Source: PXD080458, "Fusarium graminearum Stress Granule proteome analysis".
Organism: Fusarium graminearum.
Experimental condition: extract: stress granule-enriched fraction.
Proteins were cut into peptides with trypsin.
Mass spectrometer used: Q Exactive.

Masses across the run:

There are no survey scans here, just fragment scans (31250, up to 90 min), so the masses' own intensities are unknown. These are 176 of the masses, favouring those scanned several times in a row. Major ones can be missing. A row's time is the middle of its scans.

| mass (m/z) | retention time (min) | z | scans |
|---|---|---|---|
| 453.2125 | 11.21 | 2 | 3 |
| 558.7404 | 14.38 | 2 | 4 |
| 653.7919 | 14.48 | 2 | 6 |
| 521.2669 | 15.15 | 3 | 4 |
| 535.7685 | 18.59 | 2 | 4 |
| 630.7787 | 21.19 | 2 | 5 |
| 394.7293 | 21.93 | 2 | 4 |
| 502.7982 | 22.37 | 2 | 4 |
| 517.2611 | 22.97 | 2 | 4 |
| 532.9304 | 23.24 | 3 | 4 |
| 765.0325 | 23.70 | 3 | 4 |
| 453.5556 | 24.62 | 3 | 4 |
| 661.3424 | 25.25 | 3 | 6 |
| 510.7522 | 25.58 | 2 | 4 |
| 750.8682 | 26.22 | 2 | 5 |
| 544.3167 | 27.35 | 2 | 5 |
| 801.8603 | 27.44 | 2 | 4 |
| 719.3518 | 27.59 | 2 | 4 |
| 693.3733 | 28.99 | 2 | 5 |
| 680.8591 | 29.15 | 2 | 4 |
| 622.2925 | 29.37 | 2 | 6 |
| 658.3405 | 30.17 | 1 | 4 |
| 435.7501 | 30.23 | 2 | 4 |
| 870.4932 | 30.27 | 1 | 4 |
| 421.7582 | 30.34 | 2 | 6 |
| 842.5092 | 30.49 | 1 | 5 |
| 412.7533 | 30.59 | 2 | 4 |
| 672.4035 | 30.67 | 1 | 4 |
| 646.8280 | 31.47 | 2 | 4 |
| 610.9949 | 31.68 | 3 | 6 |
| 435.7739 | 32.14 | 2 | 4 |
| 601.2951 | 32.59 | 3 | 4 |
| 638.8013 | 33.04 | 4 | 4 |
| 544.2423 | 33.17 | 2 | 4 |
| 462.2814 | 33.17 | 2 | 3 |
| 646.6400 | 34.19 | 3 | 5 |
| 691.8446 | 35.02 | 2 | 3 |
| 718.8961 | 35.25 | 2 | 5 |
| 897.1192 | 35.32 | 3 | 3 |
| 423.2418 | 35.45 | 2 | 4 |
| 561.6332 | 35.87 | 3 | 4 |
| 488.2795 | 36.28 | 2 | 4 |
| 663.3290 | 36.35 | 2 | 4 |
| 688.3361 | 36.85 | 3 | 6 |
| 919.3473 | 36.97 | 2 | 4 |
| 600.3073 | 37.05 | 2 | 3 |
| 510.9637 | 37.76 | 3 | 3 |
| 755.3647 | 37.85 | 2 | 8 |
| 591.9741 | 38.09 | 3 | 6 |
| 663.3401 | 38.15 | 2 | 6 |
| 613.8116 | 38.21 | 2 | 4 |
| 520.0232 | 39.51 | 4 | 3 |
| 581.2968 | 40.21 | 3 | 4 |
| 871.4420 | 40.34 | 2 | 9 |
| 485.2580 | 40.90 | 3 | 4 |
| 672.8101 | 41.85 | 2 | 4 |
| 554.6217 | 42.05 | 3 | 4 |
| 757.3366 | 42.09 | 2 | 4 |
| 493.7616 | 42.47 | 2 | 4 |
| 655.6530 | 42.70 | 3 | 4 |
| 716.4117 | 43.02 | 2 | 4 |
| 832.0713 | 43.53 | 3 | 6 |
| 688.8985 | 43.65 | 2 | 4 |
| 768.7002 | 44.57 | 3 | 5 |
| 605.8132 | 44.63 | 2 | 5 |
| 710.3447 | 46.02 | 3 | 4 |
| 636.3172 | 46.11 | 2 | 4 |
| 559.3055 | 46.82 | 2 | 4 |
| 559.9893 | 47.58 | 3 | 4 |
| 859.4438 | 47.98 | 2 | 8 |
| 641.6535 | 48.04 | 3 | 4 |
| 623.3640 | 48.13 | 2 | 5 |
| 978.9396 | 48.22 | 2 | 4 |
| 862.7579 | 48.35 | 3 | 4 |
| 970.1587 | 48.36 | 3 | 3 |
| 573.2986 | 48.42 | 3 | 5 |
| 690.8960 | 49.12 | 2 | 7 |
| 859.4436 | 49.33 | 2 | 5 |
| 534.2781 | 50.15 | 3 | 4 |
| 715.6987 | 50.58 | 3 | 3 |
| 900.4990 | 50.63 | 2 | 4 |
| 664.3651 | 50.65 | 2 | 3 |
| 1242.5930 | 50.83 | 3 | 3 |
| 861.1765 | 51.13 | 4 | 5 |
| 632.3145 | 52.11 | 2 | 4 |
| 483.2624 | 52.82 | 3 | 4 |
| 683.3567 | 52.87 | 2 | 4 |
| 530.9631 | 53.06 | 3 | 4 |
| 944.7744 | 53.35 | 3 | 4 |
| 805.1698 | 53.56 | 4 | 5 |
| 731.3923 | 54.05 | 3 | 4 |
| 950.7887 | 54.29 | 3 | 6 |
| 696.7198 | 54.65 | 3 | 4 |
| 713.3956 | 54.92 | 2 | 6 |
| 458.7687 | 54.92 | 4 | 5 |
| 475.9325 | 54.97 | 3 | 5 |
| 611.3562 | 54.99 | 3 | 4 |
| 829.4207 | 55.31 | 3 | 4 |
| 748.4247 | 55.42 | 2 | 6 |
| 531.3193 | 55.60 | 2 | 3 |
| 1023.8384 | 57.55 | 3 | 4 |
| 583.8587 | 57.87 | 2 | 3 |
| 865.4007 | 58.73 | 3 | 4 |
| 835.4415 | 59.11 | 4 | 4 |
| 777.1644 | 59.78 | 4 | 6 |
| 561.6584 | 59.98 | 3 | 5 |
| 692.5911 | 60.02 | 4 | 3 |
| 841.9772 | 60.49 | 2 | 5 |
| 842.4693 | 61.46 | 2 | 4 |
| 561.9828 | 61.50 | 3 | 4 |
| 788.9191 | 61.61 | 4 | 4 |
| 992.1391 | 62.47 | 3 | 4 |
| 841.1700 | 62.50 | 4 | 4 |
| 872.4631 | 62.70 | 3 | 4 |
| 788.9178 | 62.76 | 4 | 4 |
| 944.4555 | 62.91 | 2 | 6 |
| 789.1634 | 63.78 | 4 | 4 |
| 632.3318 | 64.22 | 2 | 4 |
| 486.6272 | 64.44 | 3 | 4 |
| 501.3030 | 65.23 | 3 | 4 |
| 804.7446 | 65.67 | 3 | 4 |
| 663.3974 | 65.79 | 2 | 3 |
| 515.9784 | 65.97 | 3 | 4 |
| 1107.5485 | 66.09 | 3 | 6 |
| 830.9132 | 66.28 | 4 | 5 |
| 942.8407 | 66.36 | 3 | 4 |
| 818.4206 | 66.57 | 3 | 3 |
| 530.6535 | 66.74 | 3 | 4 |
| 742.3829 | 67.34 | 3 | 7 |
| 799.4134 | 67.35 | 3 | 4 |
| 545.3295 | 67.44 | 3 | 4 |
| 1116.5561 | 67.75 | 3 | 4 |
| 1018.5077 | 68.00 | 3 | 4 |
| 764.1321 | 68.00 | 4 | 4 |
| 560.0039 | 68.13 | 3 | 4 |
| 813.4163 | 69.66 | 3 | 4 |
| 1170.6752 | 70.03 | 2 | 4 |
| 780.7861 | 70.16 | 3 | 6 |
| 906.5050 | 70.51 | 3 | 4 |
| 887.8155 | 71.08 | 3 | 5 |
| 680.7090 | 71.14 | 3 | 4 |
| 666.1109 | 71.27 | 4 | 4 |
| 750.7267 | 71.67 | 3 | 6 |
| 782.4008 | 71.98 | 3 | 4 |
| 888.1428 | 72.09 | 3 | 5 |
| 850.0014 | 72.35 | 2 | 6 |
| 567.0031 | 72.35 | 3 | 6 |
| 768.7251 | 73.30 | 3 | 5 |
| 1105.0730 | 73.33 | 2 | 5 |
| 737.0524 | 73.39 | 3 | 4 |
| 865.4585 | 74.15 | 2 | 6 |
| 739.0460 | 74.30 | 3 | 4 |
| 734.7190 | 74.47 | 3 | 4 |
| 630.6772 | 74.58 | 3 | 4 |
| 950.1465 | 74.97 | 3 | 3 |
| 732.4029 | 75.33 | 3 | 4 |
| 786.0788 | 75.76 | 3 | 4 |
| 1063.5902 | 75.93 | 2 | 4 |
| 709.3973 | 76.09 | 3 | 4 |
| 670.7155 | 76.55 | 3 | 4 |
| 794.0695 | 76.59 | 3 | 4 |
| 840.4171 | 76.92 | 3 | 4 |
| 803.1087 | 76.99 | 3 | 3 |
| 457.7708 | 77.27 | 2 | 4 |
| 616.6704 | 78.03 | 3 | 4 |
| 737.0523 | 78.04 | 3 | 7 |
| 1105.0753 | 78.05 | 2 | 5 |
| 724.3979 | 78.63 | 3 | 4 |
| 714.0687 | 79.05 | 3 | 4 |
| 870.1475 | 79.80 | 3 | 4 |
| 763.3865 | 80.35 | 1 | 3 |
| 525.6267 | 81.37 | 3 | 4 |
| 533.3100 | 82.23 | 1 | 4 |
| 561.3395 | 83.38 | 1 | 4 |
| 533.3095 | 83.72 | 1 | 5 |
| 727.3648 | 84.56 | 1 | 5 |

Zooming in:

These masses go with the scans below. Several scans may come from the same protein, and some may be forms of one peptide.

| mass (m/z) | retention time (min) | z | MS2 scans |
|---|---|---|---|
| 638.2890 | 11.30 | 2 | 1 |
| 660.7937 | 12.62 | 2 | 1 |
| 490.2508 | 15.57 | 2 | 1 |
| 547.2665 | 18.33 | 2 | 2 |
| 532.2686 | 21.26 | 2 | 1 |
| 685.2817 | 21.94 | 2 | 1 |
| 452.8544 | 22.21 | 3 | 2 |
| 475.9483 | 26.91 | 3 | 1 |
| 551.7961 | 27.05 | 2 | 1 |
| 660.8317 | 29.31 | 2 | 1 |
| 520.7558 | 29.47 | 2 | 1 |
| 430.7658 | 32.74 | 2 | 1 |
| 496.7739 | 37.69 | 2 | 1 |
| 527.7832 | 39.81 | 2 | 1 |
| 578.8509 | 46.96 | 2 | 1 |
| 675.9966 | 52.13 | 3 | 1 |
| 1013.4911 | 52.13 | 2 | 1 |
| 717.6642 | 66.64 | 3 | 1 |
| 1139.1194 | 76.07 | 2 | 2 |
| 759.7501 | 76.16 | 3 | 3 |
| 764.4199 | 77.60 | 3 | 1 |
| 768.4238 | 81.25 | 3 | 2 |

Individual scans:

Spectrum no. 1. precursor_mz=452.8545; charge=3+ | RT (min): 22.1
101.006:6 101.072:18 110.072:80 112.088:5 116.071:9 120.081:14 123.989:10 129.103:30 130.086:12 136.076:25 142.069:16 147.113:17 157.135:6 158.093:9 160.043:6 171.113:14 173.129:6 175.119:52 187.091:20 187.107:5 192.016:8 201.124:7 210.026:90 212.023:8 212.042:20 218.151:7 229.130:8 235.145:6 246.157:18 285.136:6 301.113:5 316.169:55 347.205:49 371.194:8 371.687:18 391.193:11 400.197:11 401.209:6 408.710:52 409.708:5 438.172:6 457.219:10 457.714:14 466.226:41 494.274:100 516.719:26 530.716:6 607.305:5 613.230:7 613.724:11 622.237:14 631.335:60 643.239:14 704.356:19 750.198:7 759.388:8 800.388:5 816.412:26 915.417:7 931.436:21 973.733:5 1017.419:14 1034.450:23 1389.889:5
Hits: unknown

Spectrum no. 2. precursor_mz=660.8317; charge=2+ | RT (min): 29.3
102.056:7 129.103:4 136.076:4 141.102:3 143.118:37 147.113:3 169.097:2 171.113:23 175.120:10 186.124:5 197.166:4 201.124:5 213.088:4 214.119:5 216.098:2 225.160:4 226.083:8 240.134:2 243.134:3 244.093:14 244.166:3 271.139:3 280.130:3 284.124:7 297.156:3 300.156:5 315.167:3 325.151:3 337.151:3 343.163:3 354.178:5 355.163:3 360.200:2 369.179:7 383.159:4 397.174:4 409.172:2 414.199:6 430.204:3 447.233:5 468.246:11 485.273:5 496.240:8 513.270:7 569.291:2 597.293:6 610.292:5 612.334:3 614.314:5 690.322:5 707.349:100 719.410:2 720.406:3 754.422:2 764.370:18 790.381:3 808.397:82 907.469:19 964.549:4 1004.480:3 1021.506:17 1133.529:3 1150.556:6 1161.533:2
Hits:
1. GLENVTPYSGQR - high, 99%
Protein: Protein disulfide-isomerase (MDCFG202_LOCUS579498, A0A9N8RR73, Gibberella zeae)
Assignments: 102.056 = imm. E, 136.076 = imm. Y, 143.118 = a2, 171.113 = b2, 175.120 = y1, 186.124 = internal NV-CO, 201.124 = internal VT, 214.119 = internal NV, 216.098 = internal EN-CO, 226.083 = internal EN-H2O, 243.134 = internal LE, 244.093 = internal EN, 297.156 = internal NVT-H2O, 300.156 = b3, 315.167 = internal NVT, 325.151 = internal ENV-H2O, 343.163 = internal ENV, 354.178 = y6²⁺, 360.200 = y3, 397.174 = b4-NH3, 414.199 = b4, 430.204 = y4-NH3, 447.233 = y4, 485.273 = a5, 496.240 = b5-NH3, 513.270 = b5, 597.293 = b6-NH3, 610.292 = y5, 614.314 = b6, 690.322 = y6-NH3, 707.349 = y6, 790.381 = y7-H2O, 808.397 = y7, 907.469 = y8, 1004.480 = y9-NH3, 1021.506 = y9, 1133.529 = y10-NH3, 1150.556 = y10

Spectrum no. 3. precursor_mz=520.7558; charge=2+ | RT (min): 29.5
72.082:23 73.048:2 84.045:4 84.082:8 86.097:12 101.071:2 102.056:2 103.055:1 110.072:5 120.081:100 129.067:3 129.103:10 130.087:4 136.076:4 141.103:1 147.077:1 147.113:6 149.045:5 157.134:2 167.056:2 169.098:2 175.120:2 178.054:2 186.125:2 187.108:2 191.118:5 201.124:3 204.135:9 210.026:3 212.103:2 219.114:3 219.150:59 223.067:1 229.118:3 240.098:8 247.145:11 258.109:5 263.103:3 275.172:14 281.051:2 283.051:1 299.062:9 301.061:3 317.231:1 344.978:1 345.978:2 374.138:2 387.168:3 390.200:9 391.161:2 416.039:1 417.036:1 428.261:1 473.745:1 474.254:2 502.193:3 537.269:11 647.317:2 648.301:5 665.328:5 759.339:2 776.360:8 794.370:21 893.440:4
Hits:
1. FVEQFDAGK - high, 99%
Protein: Protein disulfide-isomerase (MDCFG202_LOCUS579498, A0A9N8RR73, Gibberella zeae)
Assignments: 72.082 = imm. V, 84.045 = imm. E-H2O, 84.082 = imm. K-NH3, 101.071 = imm. Q, 102.056 = imm. E, 120.081 = imm. F, 129.067 = internal AG, 129.103 = y1-H2O, 130.087 = y1-NH3, 147.113 = y1, 186.125 = y2-H2O, 187.108 = y2-NH3, 201.124 = internal VE-CO, 204.135 = y2, 219.150 = a2, 229.118 = internal VE, 240.098 = internal EQ-H2O, 247.145 = b2, 258.109 = internal EQ, 263.103 = internal FD, 275.172 = y3, 390.200 = y4, 391.161 = internal QFD, 537.269 = y5, 647.317 = y6-H2O, 648.301 = y6-NH3, 665.328 = y6, 776.360 = y7-H2O, 794.370 = y7, 893.440 = y8

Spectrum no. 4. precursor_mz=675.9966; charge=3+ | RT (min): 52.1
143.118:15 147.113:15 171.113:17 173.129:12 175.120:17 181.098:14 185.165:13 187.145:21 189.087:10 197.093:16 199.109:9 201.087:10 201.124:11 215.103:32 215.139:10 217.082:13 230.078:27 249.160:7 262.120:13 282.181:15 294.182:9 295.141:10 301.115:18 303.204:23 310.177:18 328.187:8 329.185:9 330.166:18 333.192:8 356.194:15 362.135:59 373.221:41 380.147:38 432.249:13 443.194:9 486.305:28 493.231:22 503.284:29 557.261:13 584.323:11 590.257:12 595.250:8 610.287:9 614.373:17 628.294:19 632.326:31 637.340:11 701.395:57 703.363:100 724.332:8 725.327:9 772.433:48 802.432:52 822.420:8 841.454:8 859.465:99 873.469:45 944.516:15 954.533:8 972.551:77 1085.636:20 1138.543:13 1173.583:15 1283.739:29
Hits:
1. DTYLFGGVNDAAVAEAEGVK - high, 99%
Protein: Protein disulfide-isomerase (MDCFG202_LOCUS579498, A0A9N8RR73, Gibberella zeae)
Assignments: 147.113 = y1, 189.087 = a2, 217.082 = b2, 262.120 = internal FGG, 301.115 = internal NDA, 303.204 = y3, 362.135 = b3-H2O, 380.147 = b3, 432.249 = y4, 493.231 = b4, 503.284 = y5, 632.326 = y6, 703.363 = y7, 802.432 = y8, 873.469 = y9, 944.516 = y10, 1173.583 = y12

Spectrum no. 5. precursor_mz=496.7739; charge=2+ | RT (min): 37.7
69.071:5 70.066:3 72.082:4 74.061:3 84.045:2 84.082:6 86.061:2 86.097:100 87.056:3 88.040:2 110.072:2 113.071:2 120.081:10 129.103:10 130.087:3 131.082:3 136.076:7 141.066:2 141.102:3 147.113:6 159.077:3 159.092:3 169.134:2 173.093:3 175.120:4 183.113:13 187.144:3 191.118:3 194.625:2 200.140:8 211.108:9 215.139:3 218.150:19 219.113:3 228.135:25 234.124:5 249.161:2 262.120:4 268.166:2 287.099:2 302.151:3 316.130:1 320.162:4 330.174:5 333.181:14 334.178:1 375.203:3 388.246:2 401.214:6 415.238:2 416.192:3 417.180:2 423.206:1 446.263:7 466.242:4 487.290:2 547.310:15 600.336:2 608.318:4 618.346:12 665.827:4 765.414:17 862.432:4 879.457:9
Hits:
1. INFATIDAK - high, 99%
Protein: Protein disulfide-isomerase (MDCFG202_LOCUS579498, A0A9N8RR73, Gibberella zeae)
Assignments: 74.061 = imm. T, 84.082 = imm. K-NH3, 86.097 = imm. L/I, 87.056 = imm. N, 88.040 = imm. D, 120.081 = imm. F, 129.103 = y1-H2O, 130.087 = y1-NH3, 147.113 = y1, 173.093 = internal AT, 187.144 = internal TI-CO, 191.118 = internal FA-CO, 200.140 = a2, 211.108 = b2-NH3, 215.139 = internal TI, 218.150 = y2, 219.113 = internal FA, 228.135 = b2, 234.124 = internal NF-CO, 262.120 = internal NF, 302.151 = internal FAT-H2O, 320.162 = internal FAT, 333.181 = y3, 375.203 = b3, 446.263 = y4, 547.310 = y5, 600.336 = y6-H2O, 618.346 = y6, 765.414 = y7, 862.432 = y8-NH3, 879.457 = y8

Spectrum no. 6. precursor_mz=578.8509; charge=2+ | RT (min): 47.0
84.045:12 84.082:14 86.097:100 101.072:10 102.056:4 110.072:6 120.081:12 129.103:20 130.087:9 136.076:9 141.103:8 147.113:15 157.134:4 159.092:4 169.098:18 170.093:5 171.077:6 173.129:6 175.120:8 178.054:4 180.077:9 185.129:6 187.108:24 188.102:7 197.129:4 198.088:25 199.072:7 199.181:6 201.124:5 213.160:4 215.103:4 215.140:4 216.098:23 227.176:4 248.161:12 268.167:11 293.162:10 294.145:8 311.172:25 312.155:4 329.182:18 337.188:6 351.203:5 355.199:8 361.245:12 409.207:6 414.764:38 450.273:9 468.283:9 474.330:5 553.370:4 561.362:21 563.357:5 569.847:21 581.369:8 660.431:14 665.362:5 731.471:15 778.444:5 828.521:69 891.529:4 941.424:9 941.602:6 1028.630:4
Hits:
1. QSLPAVSILTK - high, 99%
Protein: Protein disulfide-isomerase (MDCFG202_LOCUS579498, A0A9N8RR73, Gibberella zeae)
Assignments: 84.045 = imm. Q-NH3, 84.082 = imm. K-NH3, 86.097 = imm. L/I, 101.072 = a1, 129.103 = y1-H2O, 130.087 = y1-NH3, 141.103 = internal PA-CO, 147.113 = y1, 169.098 = internal PA, 173.129 = internal SL-CO, 187.108 = internal VS, 188.102 = a2, 197.129 = internal LT-H2O, 198.088 = b2-H2O, 199.072 = b2-NH3, 199.181 = internal IL-CO, 201.124 = internal SL, 215.140 = internal LT, 216.098 = b2, 227.176 = internal IL, 248.161 = y2, 268.167 = internal PAV, 311.172 = b3-H2O, 312.155 = b3-NH3, 329.182 = b3, 355.199 = internal PAVS, 361.245 = y3, 409.207 = b4-NH3, 414.764 = y8²⁺, 468.283 = internal PAVSI, 474.330 = y4, 561.362 = y5, 569.847 = p-H2O²⁺, 581.369 = internal PAVSIL, 660.431 = y6, 665.362 = b7-H2O, 731.471 = y7, 778.444 = b8-H2O, 828.521 = y8, 891.529 = b9-H2O, 941.602 = y9, 1028.630 = y10

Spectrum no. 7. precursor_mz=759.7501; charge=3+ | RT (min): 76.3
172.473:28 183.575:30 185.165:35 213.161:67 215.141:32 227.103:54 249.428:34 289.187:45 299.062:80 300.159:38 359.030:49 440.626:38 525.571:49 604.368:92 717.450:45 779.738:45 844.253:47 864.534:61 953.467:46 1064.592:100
Hits:
1. VLFSTPVPESGVAEFLTTLAAK - fairly high, 90%
Protein: MoaB/Mog domain-containing protein (FUG_LOCUS350217, A0A4E9DZT5, Gibberella zeae)
Assignments: 185.165 = a2, 213.161 = b2, 215.141 = internal LT, 227.103 = internal PE, 289.187 = y3, 604.368 = y6, 717.450 = y7, 1064.592 = y10

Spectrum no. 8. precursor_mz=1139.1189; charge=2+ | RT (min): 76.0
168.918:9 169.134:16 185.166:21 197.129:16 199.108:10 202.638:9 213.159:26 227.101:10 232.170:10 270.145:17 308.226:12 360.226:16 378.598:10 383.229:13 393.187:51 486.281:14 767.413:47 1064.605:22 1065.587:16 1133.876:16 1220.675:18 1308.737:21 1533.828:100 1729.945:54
Hits:
1. VLFSTPVPESGVAEFLTTLAAK - fairly high, 90%
Protein: MoaB/Mog domain-containing protein (FUG_LOCUS350217, A0A4E9DZT5, Gibberella zeae)
Assignments: 169.134 = internal PV-CO, 185.166 = a2, 197.129 = internal PV, 199.108 = internal TP, 213.159 = b2, 227.101 = internal PE, 360.226 = b3, 767.413 = y15²⁺, 1064.605 = y10, 1220.675 = y12, 1533.828 = y15, 1729.945 = y17

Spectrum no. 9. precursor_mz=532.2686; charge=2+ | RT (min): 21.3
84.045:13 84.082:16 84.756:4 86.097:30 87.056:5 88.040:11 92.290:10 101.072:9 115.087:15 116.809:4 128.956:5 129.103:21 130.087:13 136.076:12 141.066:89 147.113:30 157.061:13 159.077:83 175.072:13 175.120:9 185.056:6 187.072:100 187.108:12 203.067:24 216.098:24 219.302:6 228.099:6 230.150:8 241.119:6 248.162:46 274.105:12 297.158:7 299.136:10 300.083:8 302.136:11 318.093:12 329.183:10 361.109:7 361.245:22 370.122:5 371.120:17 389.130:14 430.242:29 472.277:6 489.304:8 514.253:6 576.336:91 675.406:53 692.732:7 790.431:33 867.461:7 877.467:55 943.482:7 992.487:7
Hits:
1. ADSDVSQLTK - high, 99%
Protein: Protein disulfide-isomerase (MDCFG202_LOCUS579498, A0A9N8RR73, Gibberella zeae)
Assignments: 84.045 = imm. Q-NH3, 84.082 = imm. K-NH3, 86.097 = imm. L/I, 88.040 = imm. D, 101.072 = imm. Q, 129.103 = y1-H2O, 130.087 = y1-NH3, 147.113 = y1, 159.077 = a2, 175.072 = internal DS-CO, 185.056 = internal DS-H2O, 187.072 = b2, 187.108 = internal VS, 203.067 = internal DS, 216.098 = internal SQ, 230.150 = y2-H2O, 248.162 = y2, 274.105 = b3, 300.083 = internal DSD-H2O, 302.136 = internal SDV, 318.093 = internal DSD, 329.183 = internal SQL, 361.245 = y3, 371.120 = b4-H2O, 389.130 = b4, 472.277 = y4-NH3, 489.304 = y4, 576.336 = y5, 675.406 = y6, 790.431 = y7, 877.467 = y8, 992.487 = y9

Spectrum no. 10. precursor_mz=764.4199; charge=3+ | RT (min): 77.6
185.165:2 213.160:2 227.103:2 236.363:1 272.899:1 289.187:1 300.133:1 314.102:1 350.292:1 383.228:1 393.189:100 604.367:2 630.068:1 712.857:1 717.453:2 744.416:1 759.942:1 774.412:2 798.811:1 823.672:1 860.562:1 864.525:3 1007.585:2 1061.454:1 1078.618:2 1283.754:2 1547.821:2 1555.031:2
Hits:
1. VLFSTPVPESGVAE(+14.02)FLTTLAAK - low, 40%
2. anything else - low, 60%
Protein: MoaB/Mog domain-containing protein (FUG_LOCUS350217, A0A4E9DZT5, Gibberella zeae), if the peptide is right
Assignments: 185.165 = a2, 213.160 = b2, 289.187 = y3, 604.367 = y6, 717.453 = y7, 744.416 = b7, 774.412 = y15²⁺, 864.525 = y8, 1007.585 = y9, 1078.618 = y10, 1547.821 = y15

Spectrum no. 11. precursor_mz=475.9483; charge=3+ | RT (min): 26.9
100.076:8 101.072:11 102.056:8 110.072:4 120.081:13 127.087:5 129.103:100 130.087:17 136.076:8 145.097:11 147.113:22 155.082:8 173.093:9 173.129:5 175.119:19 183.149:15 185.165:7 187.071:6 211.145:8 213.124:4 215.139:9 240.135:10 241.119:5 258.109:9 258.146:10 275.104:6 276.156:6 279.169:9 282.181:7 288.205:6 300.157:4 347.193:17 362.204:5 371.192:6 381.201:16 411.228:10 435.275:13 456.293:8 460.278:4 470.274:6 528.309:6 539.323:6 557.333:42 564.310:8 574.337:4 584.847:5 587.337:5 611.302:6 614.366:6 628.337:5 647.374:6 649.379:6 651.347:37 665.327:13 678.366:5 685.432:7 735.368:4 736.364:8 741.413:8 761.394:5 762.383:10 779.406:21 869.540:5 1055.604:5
Hits:
1. KELGEALKPIAEK - high, 99%
Protein: Protein disulfide-isomerase (MDCFG202_LOCUS579498, A0A9N8RR73, Gibberella zeae)
Assignments: 102.056 = imm. E, 129.103 = y1-H2O, 130.087 = y1-NH3, 147.113 = y1, 240.135 = b2-H2O, 241.119 = b2-NH3, 258.109 = internal GEA, 258.146 = b2, 276.156 = y2, 279.169 = y5²⁺, 282.181 = internal PIA, 300.157 = internal ELG, 347.193 = y3, 362.204 = b7-H2O²⁺, 371.192 = internal LGEA, 411.228 = b4-NH3, 435.275 = y8²⁺, 460.278 = y4, 470.274 = p-NH3³⁺, 528.309 = y10²⁺, 539.323 = y5-H2O, 557.333 = y5, 584.847 = y11²⁺, 611.302 = b6-NH3, 628.337 = b6, 649.379 = y12²⁺, 685.432 = y6, 741.413 = b7, 869.540 = y8, 1055.604 = y10

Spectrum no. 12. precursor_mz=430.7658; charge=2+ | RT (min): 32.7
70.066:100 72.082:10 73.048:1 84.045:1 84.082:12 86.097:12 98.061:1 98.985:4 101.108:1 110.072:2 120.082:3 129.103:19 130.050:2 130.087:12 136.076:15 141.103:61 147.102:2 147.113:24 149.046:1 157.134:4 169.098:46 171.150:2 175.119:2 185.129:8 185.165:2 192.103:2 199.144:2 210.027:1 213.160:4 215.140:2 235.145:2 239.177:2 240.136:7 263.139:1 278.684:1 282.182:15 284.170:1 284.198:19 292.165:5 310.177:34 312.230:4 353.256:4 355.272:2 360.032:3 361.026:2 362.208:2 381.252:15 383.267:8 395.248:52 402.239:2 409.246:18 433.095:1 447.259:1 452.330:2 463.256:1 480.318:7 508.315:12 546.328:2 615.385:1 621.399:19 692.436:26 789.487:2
Hits:
1. APALVVYK - high, 99%
Protein: Protein disulfide-isomerase (MDCFG202_LOCUS579498, A0A9N8RR73, Gibberella zeae)
Assignments: 70.066 = imm. P, 72.082 = imm. V, 84.082 = imm. K-NH3, 86.097 = imm. L/I, 101.108 = imm. K, 129.103 = y1-H2O, 130.087 = y1-NH3, 136.076 = imm. Y, 141.103 = a2, 147.113 = y1, 157.134 = internal AL-CO, 169.098 = b2, 171.150 = internal VV-CO, 185.129 = internal AL, 185.165 = internal LV-CO, 199.144 = internal VV, 213.160 = internal LV, 235.145 = internal VY-CO, 240.136 = b3, 263.139 = internal VY, 282.182 = internal PAL, 284.198 = internal ALV, 292.165 = y2-H2O, 310.177 = y2, 312.230 = internal LVV, 362.208 = internal VVY, 381.252 = internal PALV, 383.267 = internal ALVV, 395.248 = y7²⁺, 409.246 = y3, 480.318 = internal PALVV, 508.315 = y4, 621.399 = y5, 692.436 = y6, 789.487 = y7

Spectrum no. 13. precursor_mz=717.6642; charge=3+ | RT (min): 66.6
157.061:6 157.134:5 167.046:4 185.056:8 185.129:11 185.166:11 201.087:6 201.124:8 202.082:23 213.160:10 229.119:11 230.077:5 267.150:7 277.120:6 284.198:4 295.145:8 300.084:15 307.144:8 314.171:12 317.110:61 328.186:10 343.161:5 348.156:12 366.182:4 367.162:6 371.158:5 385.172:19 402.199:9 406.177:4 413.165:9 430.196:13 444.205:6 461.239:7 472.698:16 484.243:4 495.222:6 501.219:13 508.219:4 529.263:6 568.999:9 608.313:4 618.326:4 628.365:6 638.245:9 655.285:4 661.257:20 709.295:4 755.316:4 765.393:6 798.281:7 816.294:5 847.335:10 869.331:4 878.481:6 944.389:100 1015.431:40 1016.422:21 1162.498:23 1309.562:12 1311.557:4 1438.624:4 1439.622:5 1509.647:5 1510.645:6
Hits:
1. SNDLVLAEFFAPWC(+57.02)GHC(+57.02)K - high, 99%
Protein: Protein disulfide-isomerase (MDCFG202_LOCUS579498, A0A9N8RR73, Gibberella zeae)
Assignments: 157.134 = internal LA-CO, 185.056 = b2-NH3, 185.129 = internal LA, 185.166 = internal LV-CO, 201.087 = internal AE, 201.124 = internal DL-CO, 202.082 = b2, 213.160 = internal LV, 229.119 = internal DL, 230.077 = internal ND, 267.150 = internal FF-CO, 277.120 = internal EF, 284.198 = internal VLA, 295.145 = internal FF, 300.084 = b3-NH3, 307.144 = y2, 314.171 = internal LAE, 317.110 = b3, 328.186 = internal DLV, 343.161 = internal NDL, 348.156 = internal AEF, 366.182 = internal FFA, 402.199 = a4, 413.165 = b4-NH3, 430.196 = b4, 444.205 = y3, 461.239 = internal LAEF, 472.698 = y7²⁺, 495.222 = internal AEFF, 501.219 = y4, 508.219 = y8²⁺, 529.263 = b5, 655.285 = y10²⁺, 661.257 = y5, 755.316 = y12²⁺, 798.281 = internal PWC(+57.02)GHC(+57.02), 847.335 = y6, 944.389 = y7, 1015.431 = y8, 1162.498 = y9, 1309.562 = y10, 1438.624 = y11, 1439.622 = y11+i, 1509.647 = y12, 1510.645 = y12+i

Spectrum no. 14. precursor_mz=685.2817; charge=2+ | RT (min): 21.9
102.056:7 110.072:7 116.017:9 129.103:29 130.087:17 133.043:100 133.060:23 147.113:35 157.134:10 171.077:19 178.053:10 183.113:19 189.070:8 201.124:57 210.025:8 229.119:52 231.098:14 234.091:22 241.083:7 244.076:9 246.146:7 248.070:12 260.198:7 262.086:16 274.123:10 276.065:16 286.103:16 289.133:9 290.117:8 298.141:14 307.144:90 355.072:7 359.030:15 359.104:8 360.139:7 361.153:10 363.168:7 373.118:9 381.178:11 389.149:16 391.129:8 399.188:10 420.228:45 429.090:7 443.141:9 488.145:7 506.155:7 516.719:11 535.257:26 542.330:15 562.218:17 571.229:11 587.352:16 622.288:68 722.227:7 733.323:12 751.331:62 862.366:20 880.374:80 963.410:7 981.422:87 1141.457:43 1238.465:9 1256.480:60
Hits:
1. IDC(+57.02)TEESDLC(+57.02)K - high, 99%
Protein: Protein disulfide-isomerase (MDCFG202_LOCUS579498, A0A9N8RR73, Gibberella zeae)
Assignments: 102.056 = imm. E, 129.103 = y1-H2O, 130.087 = y1-NH3, 133.043 = imm. C(cam), 147.113 = y1, 201.124 = a2, 229.119 = b2, 231.098 = internal TE, 234.091 = internal C(+57.02)T-CO, 244.076 = internal C(+57.02)T-H2O, 248.070 = internal DC(+57.02)-CO, 262.086 = internal C(+57.02)T, 274.123 = internal LC(+57.02), 276.065 = internal DC(+57.02), 289.133 = y2-H2O, 290.117 = y2-NH3, 307.144 = y2, 360.139 = internal TEE, 361.153 = a3, 373.118 = internal C(+57.02)TE-H2O, 389.149 = b3, 391.129 = internal C(+57.02)TE, 420.228 = y3, 506.155 = internal DC(+57.02)TE, 535.257 = y4, 571.229 = y9²⁺, 622.288 = y5, 733.323 = y6-H2O, 751.331 = y6, 862.366 = y7-H2O, 880.374 = y7, 963.410 = y8-H2O, 981.422 = y8, 1141.457 = y9, 1238.465 = y10-H2O, 1256.480 = y10

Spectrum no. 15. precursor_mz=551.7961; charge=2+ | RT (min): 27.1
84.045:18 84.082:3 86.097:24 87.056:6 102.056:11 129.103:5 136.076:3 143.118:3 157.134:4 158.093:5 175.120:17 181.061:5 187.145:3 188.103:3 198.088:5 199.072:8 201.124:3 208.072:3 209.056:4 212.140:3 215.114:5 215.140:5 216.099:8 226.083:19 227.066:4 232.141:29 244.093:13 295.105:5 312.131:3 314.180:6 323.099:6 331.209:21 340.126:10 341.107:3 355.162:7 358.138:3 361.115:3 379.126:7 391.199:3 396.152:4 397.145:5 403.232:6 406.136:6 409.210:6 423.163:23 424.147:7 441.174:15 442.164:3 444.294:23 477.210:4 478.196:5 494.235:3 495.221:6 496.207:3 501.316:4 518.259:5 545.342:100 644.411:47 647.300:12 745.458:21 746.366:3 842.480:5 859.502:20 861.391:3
Hits:
1. ENNTVTLVGR - high, 99%
Protein: MoaB/Mog domain-containing protein (FUG_LOCUS350217, A0A4E9DZT5, Gibberella zeae)
Assignments: 84.045 = imm. E-H2O, 86.097 = imm. L/I, 87.056 = imm. N, 102.056 = a1, 158.093 = y1-NH3, 175.120 = y1, 187.145 = internal TL-CO, 201.124 = internal TV, 215.114 = y2-NH3, 215.140 = internal TL, 216.099 = a2, 226.083 = b2-H2O, 227.066 = b2-NH3, 232.141 = y2, 244.093 = b2, 314.180 = y3-NH3, 331.209 = y3, 340.126 = b3-H2O, 341.107 = b3-NH3, 358.138 = b3, 441.174 = b4-H2O, 444.294 = y4, 545.342 = y5, 644.411 = y6, 745.458 = y7, 842.480 = y8-NH3, 859.502 = y8

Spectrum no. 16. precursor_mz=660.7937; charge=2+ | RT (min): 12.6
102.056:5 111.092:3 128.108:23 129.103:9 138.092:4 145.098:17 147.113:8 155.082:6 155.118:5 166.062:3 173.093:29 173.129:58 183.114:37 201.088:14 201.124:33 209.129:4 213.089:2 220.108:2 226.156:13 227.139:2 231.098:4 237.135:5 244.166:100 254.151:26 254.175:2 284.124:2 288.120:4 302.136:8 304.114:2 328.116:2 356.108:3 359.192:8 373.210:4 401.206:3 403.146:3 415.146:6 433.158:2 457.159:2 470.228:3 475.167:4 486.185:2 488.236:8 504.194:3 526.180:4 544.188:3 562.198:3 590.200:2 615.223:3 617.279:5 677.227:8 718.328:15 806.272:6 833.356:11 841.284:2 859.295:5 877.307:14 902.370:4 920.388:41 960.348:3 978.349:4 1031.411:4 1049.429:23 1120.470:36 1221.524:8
Hits:
1. VTAESDTEEDPK - high, 99%
Protein: MoaB/Mog domain-containing protein (FUG_LOCUS350217, A0A4E9DZT5, Gibberella zeae)
Assignments: 102.056 = imm. E, 129.103 = y1-H2O, 145.098 = internal TA-CO, 147.113 = y1, 155.082 = internal TA-H2O, 173.093 = internal TA, 173.129 = a2, 183.114 = b2-H2O, 201.088 = internal AE, 201.124 = b2, 213.089 = internal DP, 226.156 = y2-H2O, 227.139 = y2-NH3, 231.098 = internal TE, 244.166 = y2, 254.151 = b3-H2O, 284.124 = internal TAE-H2O, 288.120 = internal AES, 302.136 = internal TAE, 304.114 = internal SDT, 359.192 = y3, 373.210 = a4, 401.206 = b4, 403.146 = internal AESD, 433.158 = internal ESDT, 470.228 = b5-H2O, 475.167 = internal DTEE, 488.236 = b5, 617.279 = y5, 718.328 = y6, 833.356 = b8, 902.370 = y8-H2O, 920.388 = y8, 1031.411 = y9-H2O, 1049.429 = y9, 1120.470 = y10, 1221.524 = y11

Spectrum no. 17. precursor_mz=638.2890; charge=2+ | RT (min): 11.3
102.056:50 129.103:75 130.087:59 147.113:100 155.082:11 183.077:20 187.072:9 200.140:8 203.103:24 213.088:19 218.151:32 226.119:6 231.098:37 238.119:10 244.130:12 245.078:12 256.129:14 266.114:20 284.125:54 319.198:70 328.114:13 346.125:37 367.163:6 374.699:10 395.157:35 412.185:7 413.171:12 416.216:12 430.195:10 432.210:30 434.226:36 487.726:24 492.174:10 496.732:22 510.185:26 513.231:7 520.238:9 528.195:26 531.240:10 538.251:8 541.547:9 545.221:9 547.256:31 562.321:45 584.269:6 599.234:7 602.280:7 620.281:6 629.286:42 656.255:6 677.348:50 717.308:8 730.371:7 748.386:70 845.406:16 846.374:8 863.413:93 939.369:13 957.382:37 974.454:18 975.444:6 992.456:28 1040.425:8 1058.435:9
Hits:
1. (-17.03)-QATEDADKDTAK - high, 99%
Protein: MoaB/Mog domain-containing protein (FUG_LOCUS350217, A0A4E9DZT5, Gibberella zeae)
Assignments: 102.056 = imm. E, 129.103 = y1-H2O, 130.087 = y1-NH3, 147.113 = y1, 155.082 = a2, 183.077 = b2, 187.072 = internal DA, 200.140 = y2-H2O, 203.103 = internal TE-CO, 213.088 = internal TE-H2O, 218.151 = y2, 231.098 = internal TE, 244.130 = internal DK, 245.078 = internal ED, 256.129 = a3, 266.114 = b3-H2O, 284.125 = b3, 319.198 = y3, 328.114 = internal TED-H2O, 346.125 = internal TED, 374.699 = y7²⁺, 395.157 = b4-H2O, 413.171 = b4, 416.216 = y4-H2O, 430.195 = internal DADK, 432.210 = y8²⁺, 434.226 = y4, 487.726 = y9-H2O²⁺, 496.732 = y9²⁺, 510.185 = b5-H2O, 528.195 = b5, 538.251 = y10-H2O²⁺, 547.256 = y10²⁺, 562.321 = y5, 599.234 = b6, 629.286 = p-H2O²⁺, 677.348 = y6, 730.371 = y7-H2O, 748.386 = y7, 845.406 = y8-H2O, 863.413 = y8, 939.369 = b9-H2O, 957.382 = b9, 974.454 = y9-H2O, 992.456 = y9, 1040.425 = b10-H2O, 1058.435 = b10

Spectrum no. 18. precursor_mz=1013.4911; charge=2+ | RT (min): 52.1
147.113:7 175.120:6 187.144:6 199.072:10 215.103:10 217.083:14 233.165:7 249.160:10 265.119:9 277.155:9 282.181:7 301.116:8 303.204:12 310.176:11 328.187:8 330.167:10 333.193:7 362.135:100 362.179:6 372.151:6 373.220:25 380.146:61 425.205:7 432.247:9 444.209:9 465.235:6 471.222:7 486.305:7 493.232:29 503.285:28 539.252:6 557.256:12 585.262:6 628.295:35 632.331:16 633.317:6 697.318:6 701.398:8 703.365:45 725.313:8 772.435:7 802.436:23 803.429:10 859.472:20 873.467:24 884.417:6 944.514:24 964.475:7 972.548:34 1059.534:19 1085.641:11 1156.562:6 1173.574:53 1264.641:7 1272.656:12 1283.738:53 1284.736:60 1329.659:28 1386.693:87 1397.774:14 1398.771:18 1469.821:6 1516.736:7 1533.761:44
The same neutral mass as scan 4, at another charge and at about the same time. Recurring here: scan 4's y4, y5, y6, y7, y8, y9, y10 and y12.
Hits:
1. DTYLFGGVNDAAVAEAEGVK - high, 99%
Protein: Protein disulfide-isomerase (MDCFG202_LOCUS579498, A0A9N8RR73, Gibberella zeae)
Assignments: 147.113 = y1, 199.072 = b2-H2O, 217.083 = b2, 249.160 = internal YL-CO, 265.119 = internal TY, 277.155 = internal YL, 301.116 = internal NDA, 303.204 = y3, 362.135 = b3-H2O, 372.151 = internal NDAA, 380.146 = b3, 432.247 = y4, 465.235 = a4, 493.232 = b4, 503.285 = y5, 632.331 = y6, 697.318 = b6, 703.365 = y7, 802.436 = y8, 873.467 = y9, 944.514 = y10, 1059.534 = y11, 1156.562 = y12-NH3, 1173.574 = y12, 1272.656 = y13, 1329.659 = y14, 1386.693 = y15, 1516.736 = y16-NH3, 1533.761 = y16

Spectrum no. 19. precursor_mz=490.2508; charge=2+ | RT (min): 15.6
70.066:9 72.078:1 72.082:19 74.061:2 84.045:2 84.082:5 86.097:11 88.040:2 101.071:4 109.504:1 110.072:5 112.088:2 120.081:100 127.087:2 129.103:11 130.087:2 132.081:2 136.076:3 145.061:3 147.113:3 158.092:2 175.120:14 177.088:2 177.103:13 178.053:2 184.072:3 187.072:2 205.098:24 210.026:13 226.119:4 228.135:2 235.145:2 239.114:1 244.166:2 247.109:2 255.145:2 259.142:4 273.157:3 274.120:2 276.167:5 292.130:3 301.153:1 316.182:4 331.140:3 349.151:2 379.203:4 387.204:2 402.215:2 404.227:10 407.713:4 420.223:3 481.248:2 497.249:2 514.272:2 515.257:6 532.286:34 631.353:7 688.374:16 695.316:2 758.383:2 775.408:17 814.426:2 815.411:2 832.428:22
Hits:
1. FGSGVQQTR - high, 99%
Protein: Terpene synthase (FUG_LOCUS145020, A0A2H3GA19, Gibberella zeae)
Assignments: 72.082 = imm. V, 74.061 = imm. T, 84.045 = imm. Q-NH3, 101.071 = imm. Q, 112.088 = imm. R-NH3, 120.081 = imm. F, 145.061 = internal GS, 158.092 = y1-NH3, 175.120 = y1, 177.103 = a2, 205.098 = b2, 228.135 = internal VQ, 259.142 = y2-NH3, 274.120 = b3-H2O, 276.167 = y2, 292.130 = b3, 301.153 = internal GSGV, 316.182 = y5²⁺, 331.140 = b4-H2O, 349.151 = b4, 379.203 = y7-H2O²⁺, 387.204 = y3-NH3, 404.227 = y3, 407.713 = y8-H2O²⁺, 481.248 = p-H2O²⁺, 514.272 = y4-H2O, 515.257 = y4-NH3, 532.286 = y4, 631.353 = y5, 688.374 = y6, 758.383 = y7-NH3, 775.408 = y7, 814.426 = y8-H2O, 815.411 = y8-NH3, 832.428 = y8

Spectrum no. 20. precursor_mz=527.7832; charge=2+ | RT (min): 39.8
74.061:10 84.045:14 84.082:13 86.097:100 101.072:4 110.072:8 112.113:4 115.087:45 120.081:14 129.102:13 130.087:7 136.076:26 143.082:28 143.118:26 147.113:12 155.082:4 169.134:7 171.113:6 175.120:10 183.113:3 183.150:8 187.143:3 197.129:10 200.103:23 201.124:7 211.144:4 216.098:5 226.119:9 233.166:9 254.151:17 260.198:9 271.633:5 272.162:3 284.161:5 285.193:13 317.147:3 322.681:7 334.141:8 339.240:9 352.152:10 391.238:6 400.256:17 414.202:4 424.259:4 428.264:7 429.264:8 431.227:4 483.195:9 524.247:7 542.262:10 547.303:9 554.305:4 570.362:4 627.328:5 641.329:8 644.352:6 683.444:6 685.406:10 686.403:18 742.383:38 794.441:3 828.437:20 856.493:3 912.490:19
Hits:
1. AAGITSYMIK - high, 99%
Protein: Protein disulfide-isomerase (MDCFG202_LOCUS579498, A0A9N8RR73, Gibberella zeae)
Assignments: 74.061 = imm. T, 84.082 = imm. K-NH3, 86.097 = imm. L/I, 115.087 = a2, 129.102 = y1-H2O, 130.087 = y1-NH3, 136.076 = imm. Y, 143.082 = b2, 143.118 = internal GI-CO, 147.113 = y1, 171.113 = internal GI, 200.103 = b3, 254.151 = internal GIT-H2O, 260.198 = y2, 272.162 = internal GIT, 334.141 = internal TSY-H2O, 352.152 = internal TSY, 391.238 = y3, 483.195 = internal TSYM, 554.305 = y4, 641.329 = y5, 742.383 = y6, 912.490 = y8

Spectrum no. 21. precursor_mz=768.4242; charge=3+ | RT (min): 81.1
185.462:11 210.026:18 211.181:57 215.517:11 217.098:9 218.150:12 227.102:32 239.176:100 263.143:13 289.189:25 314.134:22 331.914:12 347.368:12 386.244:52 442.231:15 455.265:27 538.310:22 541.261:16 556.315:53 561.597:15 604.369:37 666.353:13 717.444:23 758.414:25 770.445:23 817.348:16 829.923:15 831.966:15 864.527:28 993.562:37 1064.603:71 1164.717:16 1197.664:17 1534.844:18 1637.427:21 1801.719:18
Hits:
1. (+26.02)-VLFSTPVPESGVAEFLTTLAAK - low, 40%
2. anything else - low, 60%
Protein: MoaB/Mog domain-containing protein (FUG_LOCUS350217, A0A4E9DZT5, Gibberella zeae), if the peptide is right
Assignments: 211.181 = a2, 218.150 = y2, 227.102 = internal PE, 239.176 = b2, 289.189 = y3, 314.134 = internal PES, 386.244 = b3, 455.265 = b4-H2O, 541.261 = internal PESGVA, 556.315 = b5-H2O, 604.369 = y6, 717.444 = y7, 758.414 = y15-H2O²⁺, 770.445 = b7, 864.527 = y8, 993.562 = y9, 1064.603 = y10

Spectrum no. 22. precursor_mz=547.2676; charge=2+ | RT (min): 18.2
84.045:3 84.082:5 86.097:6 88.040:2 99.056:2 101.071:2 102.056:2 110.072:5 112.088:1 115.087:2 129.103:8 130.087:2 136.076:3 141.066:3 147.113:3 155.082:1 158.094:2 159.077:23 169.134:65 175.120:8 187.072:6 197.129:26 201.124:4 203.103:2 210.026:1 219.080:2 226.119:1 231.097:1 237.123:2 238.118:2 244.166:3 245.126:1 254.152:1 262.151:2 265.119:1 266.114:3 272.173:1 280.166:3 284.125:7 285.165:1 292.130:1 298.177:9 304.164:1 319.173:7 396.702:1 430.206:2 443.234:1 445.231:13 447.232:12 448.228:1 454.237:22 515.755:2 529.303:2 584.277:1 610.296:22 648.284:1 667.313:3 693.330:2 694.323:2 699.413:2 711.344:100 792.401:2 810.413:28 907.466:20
Hits:
1. DAPVTYQGSR - high, 99%
Protein: Protein disulfide-isomerase (MDCFG202_LOCUS579498, A0A9N8RR73, Gibberella zeae)
Assignments: 84.045 = imm. Q-NH3, 88.040 = a1, 101.071 = imm. Q, 112.088 = imm. R-NH3, 136.076 = imm. Y, 158.094 = y1-NH3, 159.077 = a2, 169.134 = internal PV-CO, 175.120 = y1, 187.072 = b2, 197.129 = internal PV, 201.124 = internal VT, 237.123 = internal TY-CO, 245.126 = y2-NH3, 262.151 = y2, 265.119 = internal TY, 266.114 = b3-H2O, 280.166 = internal PVT-H2O, 284.125 = b3, 292.130 = internal YQ, 298.177 = internal PVT, 319.173 = y3, 396.702 = y7-H2O²⁺, 430.206 = y4-NH3, 445.231 = y8-H2O²⁺, 447.232 = y4, 454.237 = y8²⁺, 610.296 = y5, 693.330 = y6-H2O, 694.323 = y6-NH3, 711.344 = y6, 792.401 = y7-H2O, 810.413 = y7, 907.466 = y8

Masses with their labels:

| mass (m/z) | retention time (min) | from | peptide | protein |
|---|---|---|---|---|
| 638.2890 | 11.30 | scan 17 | (-17.03)-QATEDADKDTAK | MoaB/Mog domain-containing protein (A0A4E9DZT5) |
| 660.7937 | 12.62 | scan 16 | VTAESDTEEDPK | MoaB/Mog domain-containing protein (A0A4E9DZT5) |
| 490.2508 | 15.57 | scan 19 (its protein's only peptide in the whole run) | FGSGVQQTR | Terpene synthase (A0A2H3GA19) (rests on one peptide) |
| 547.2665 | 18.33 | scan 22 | DAPVTYQGSR | Protein disulfide-isomerase (A0A9N8RR73) |
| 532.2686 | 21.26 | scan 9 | ADSDVSQLTK | Protein disulfide-isomerase (A0A9N8RR73) |
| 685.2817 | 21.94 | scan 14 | IDC(+57.02)TEESDLC(+57.02)K | Protein disulfide-isomerase (A0A9N8RR73) |
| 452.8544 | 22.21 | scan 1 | not assigned | - |
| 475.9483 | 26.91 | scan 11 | KELGEALKPIAEK | Protein disulfide-isomerase (A0A9N8RR73) |
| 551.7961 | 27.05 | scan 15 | ENNTVTLVGR | MoaB/Mog domain-containing protein (A0A4E9DZT5) |
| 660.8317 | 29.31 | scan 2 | GLENVTPYSGQR | Protein disulfide-isomerase (A0A9N8RR73) |
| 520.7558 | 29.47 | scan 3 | FVEQFDAGK | Protein disulfide-isomerase (A0A9N8RR73) |
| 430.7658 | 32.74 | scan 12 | APALVVYK | Protein disulfide-isomerase (A0A9N8RR73) |
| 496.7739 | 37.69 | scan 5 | INFATIDAK | Protein disulfide-isomerase (A0A9N8RR73) |
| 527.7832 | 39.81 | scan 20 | AAGITSYMIK | Protein disulfide-isomerase (A0A9N8RR73) |
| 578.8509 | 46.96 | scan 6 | QSLPAVSILTK | Protein disulfide-isomerase (A0A9N8RR73) |
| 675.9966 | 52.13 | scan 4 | DTYLFGGVNDAAVAEAEGVK | Protein disulfide-isomerase (A0A9N8RR73) |
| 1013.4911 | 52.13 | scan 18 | DTYLFGGVNDAAVAEAEGVK | Protein disulfide-isomerase (A0A9N8RR73) |
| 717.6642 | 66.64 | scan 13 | SNDLVLAEFFAPWC(+57.02)GHC(+57.02)K | Protein disulfide-isomerase (A0A9N8RR73) |
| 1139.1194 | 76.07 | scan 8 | VLFSTPVPESGVAEFLTTLAAK | MoaB/Mog domain-containing protein (A0A4E9DZT5) |
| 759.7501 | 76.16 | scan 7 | VLFSTPVPESGVAEFLTTLAAK | MoaB/Mog domain-containing protein (A0A4E9DZT5) |
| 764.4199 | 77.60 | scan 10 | VLFSTPVPESGVAE(+14.02)FLTTLAAK (only a guess) | MoaB/Mog domain-containing protein (A0A4E9DZT5), if the peptide is right |
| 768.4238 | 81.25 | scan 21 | (+26.02)-VLFSTPVPESGVAEFLTTLAAK (only a guess) | MoaB/Mog domain-containing protein (A0A4E9DZT5), if the peptide is right |

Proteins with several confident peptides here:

- Scans 2, 3, 4, 5, 6, 9, 11, 12, 13, 14, 18, 20 and 22: 12 peptides of Protein disulfide-isomerase (MDCFG202_LOCUS579498, A0A9N8RR73, Gibberella zeae). These scans cover residues 21-30, 39-56, 79-89, 104-115, 117-137, 175-202, 262-274, 279-287, 333-341 and 444-453 of its 507 residues.
- Scans 7, 8, 15, 16 and 17: 4 peptides of MoaB/Mog domain-containing protein (FUG_LOCUS350217, A0A4E9DZT5, Gibberella zeae). These scans cover residues 244-265, 282-291, 312-323 and 328-339 of its 345 residues. Scans 10 and 21 may belong here too.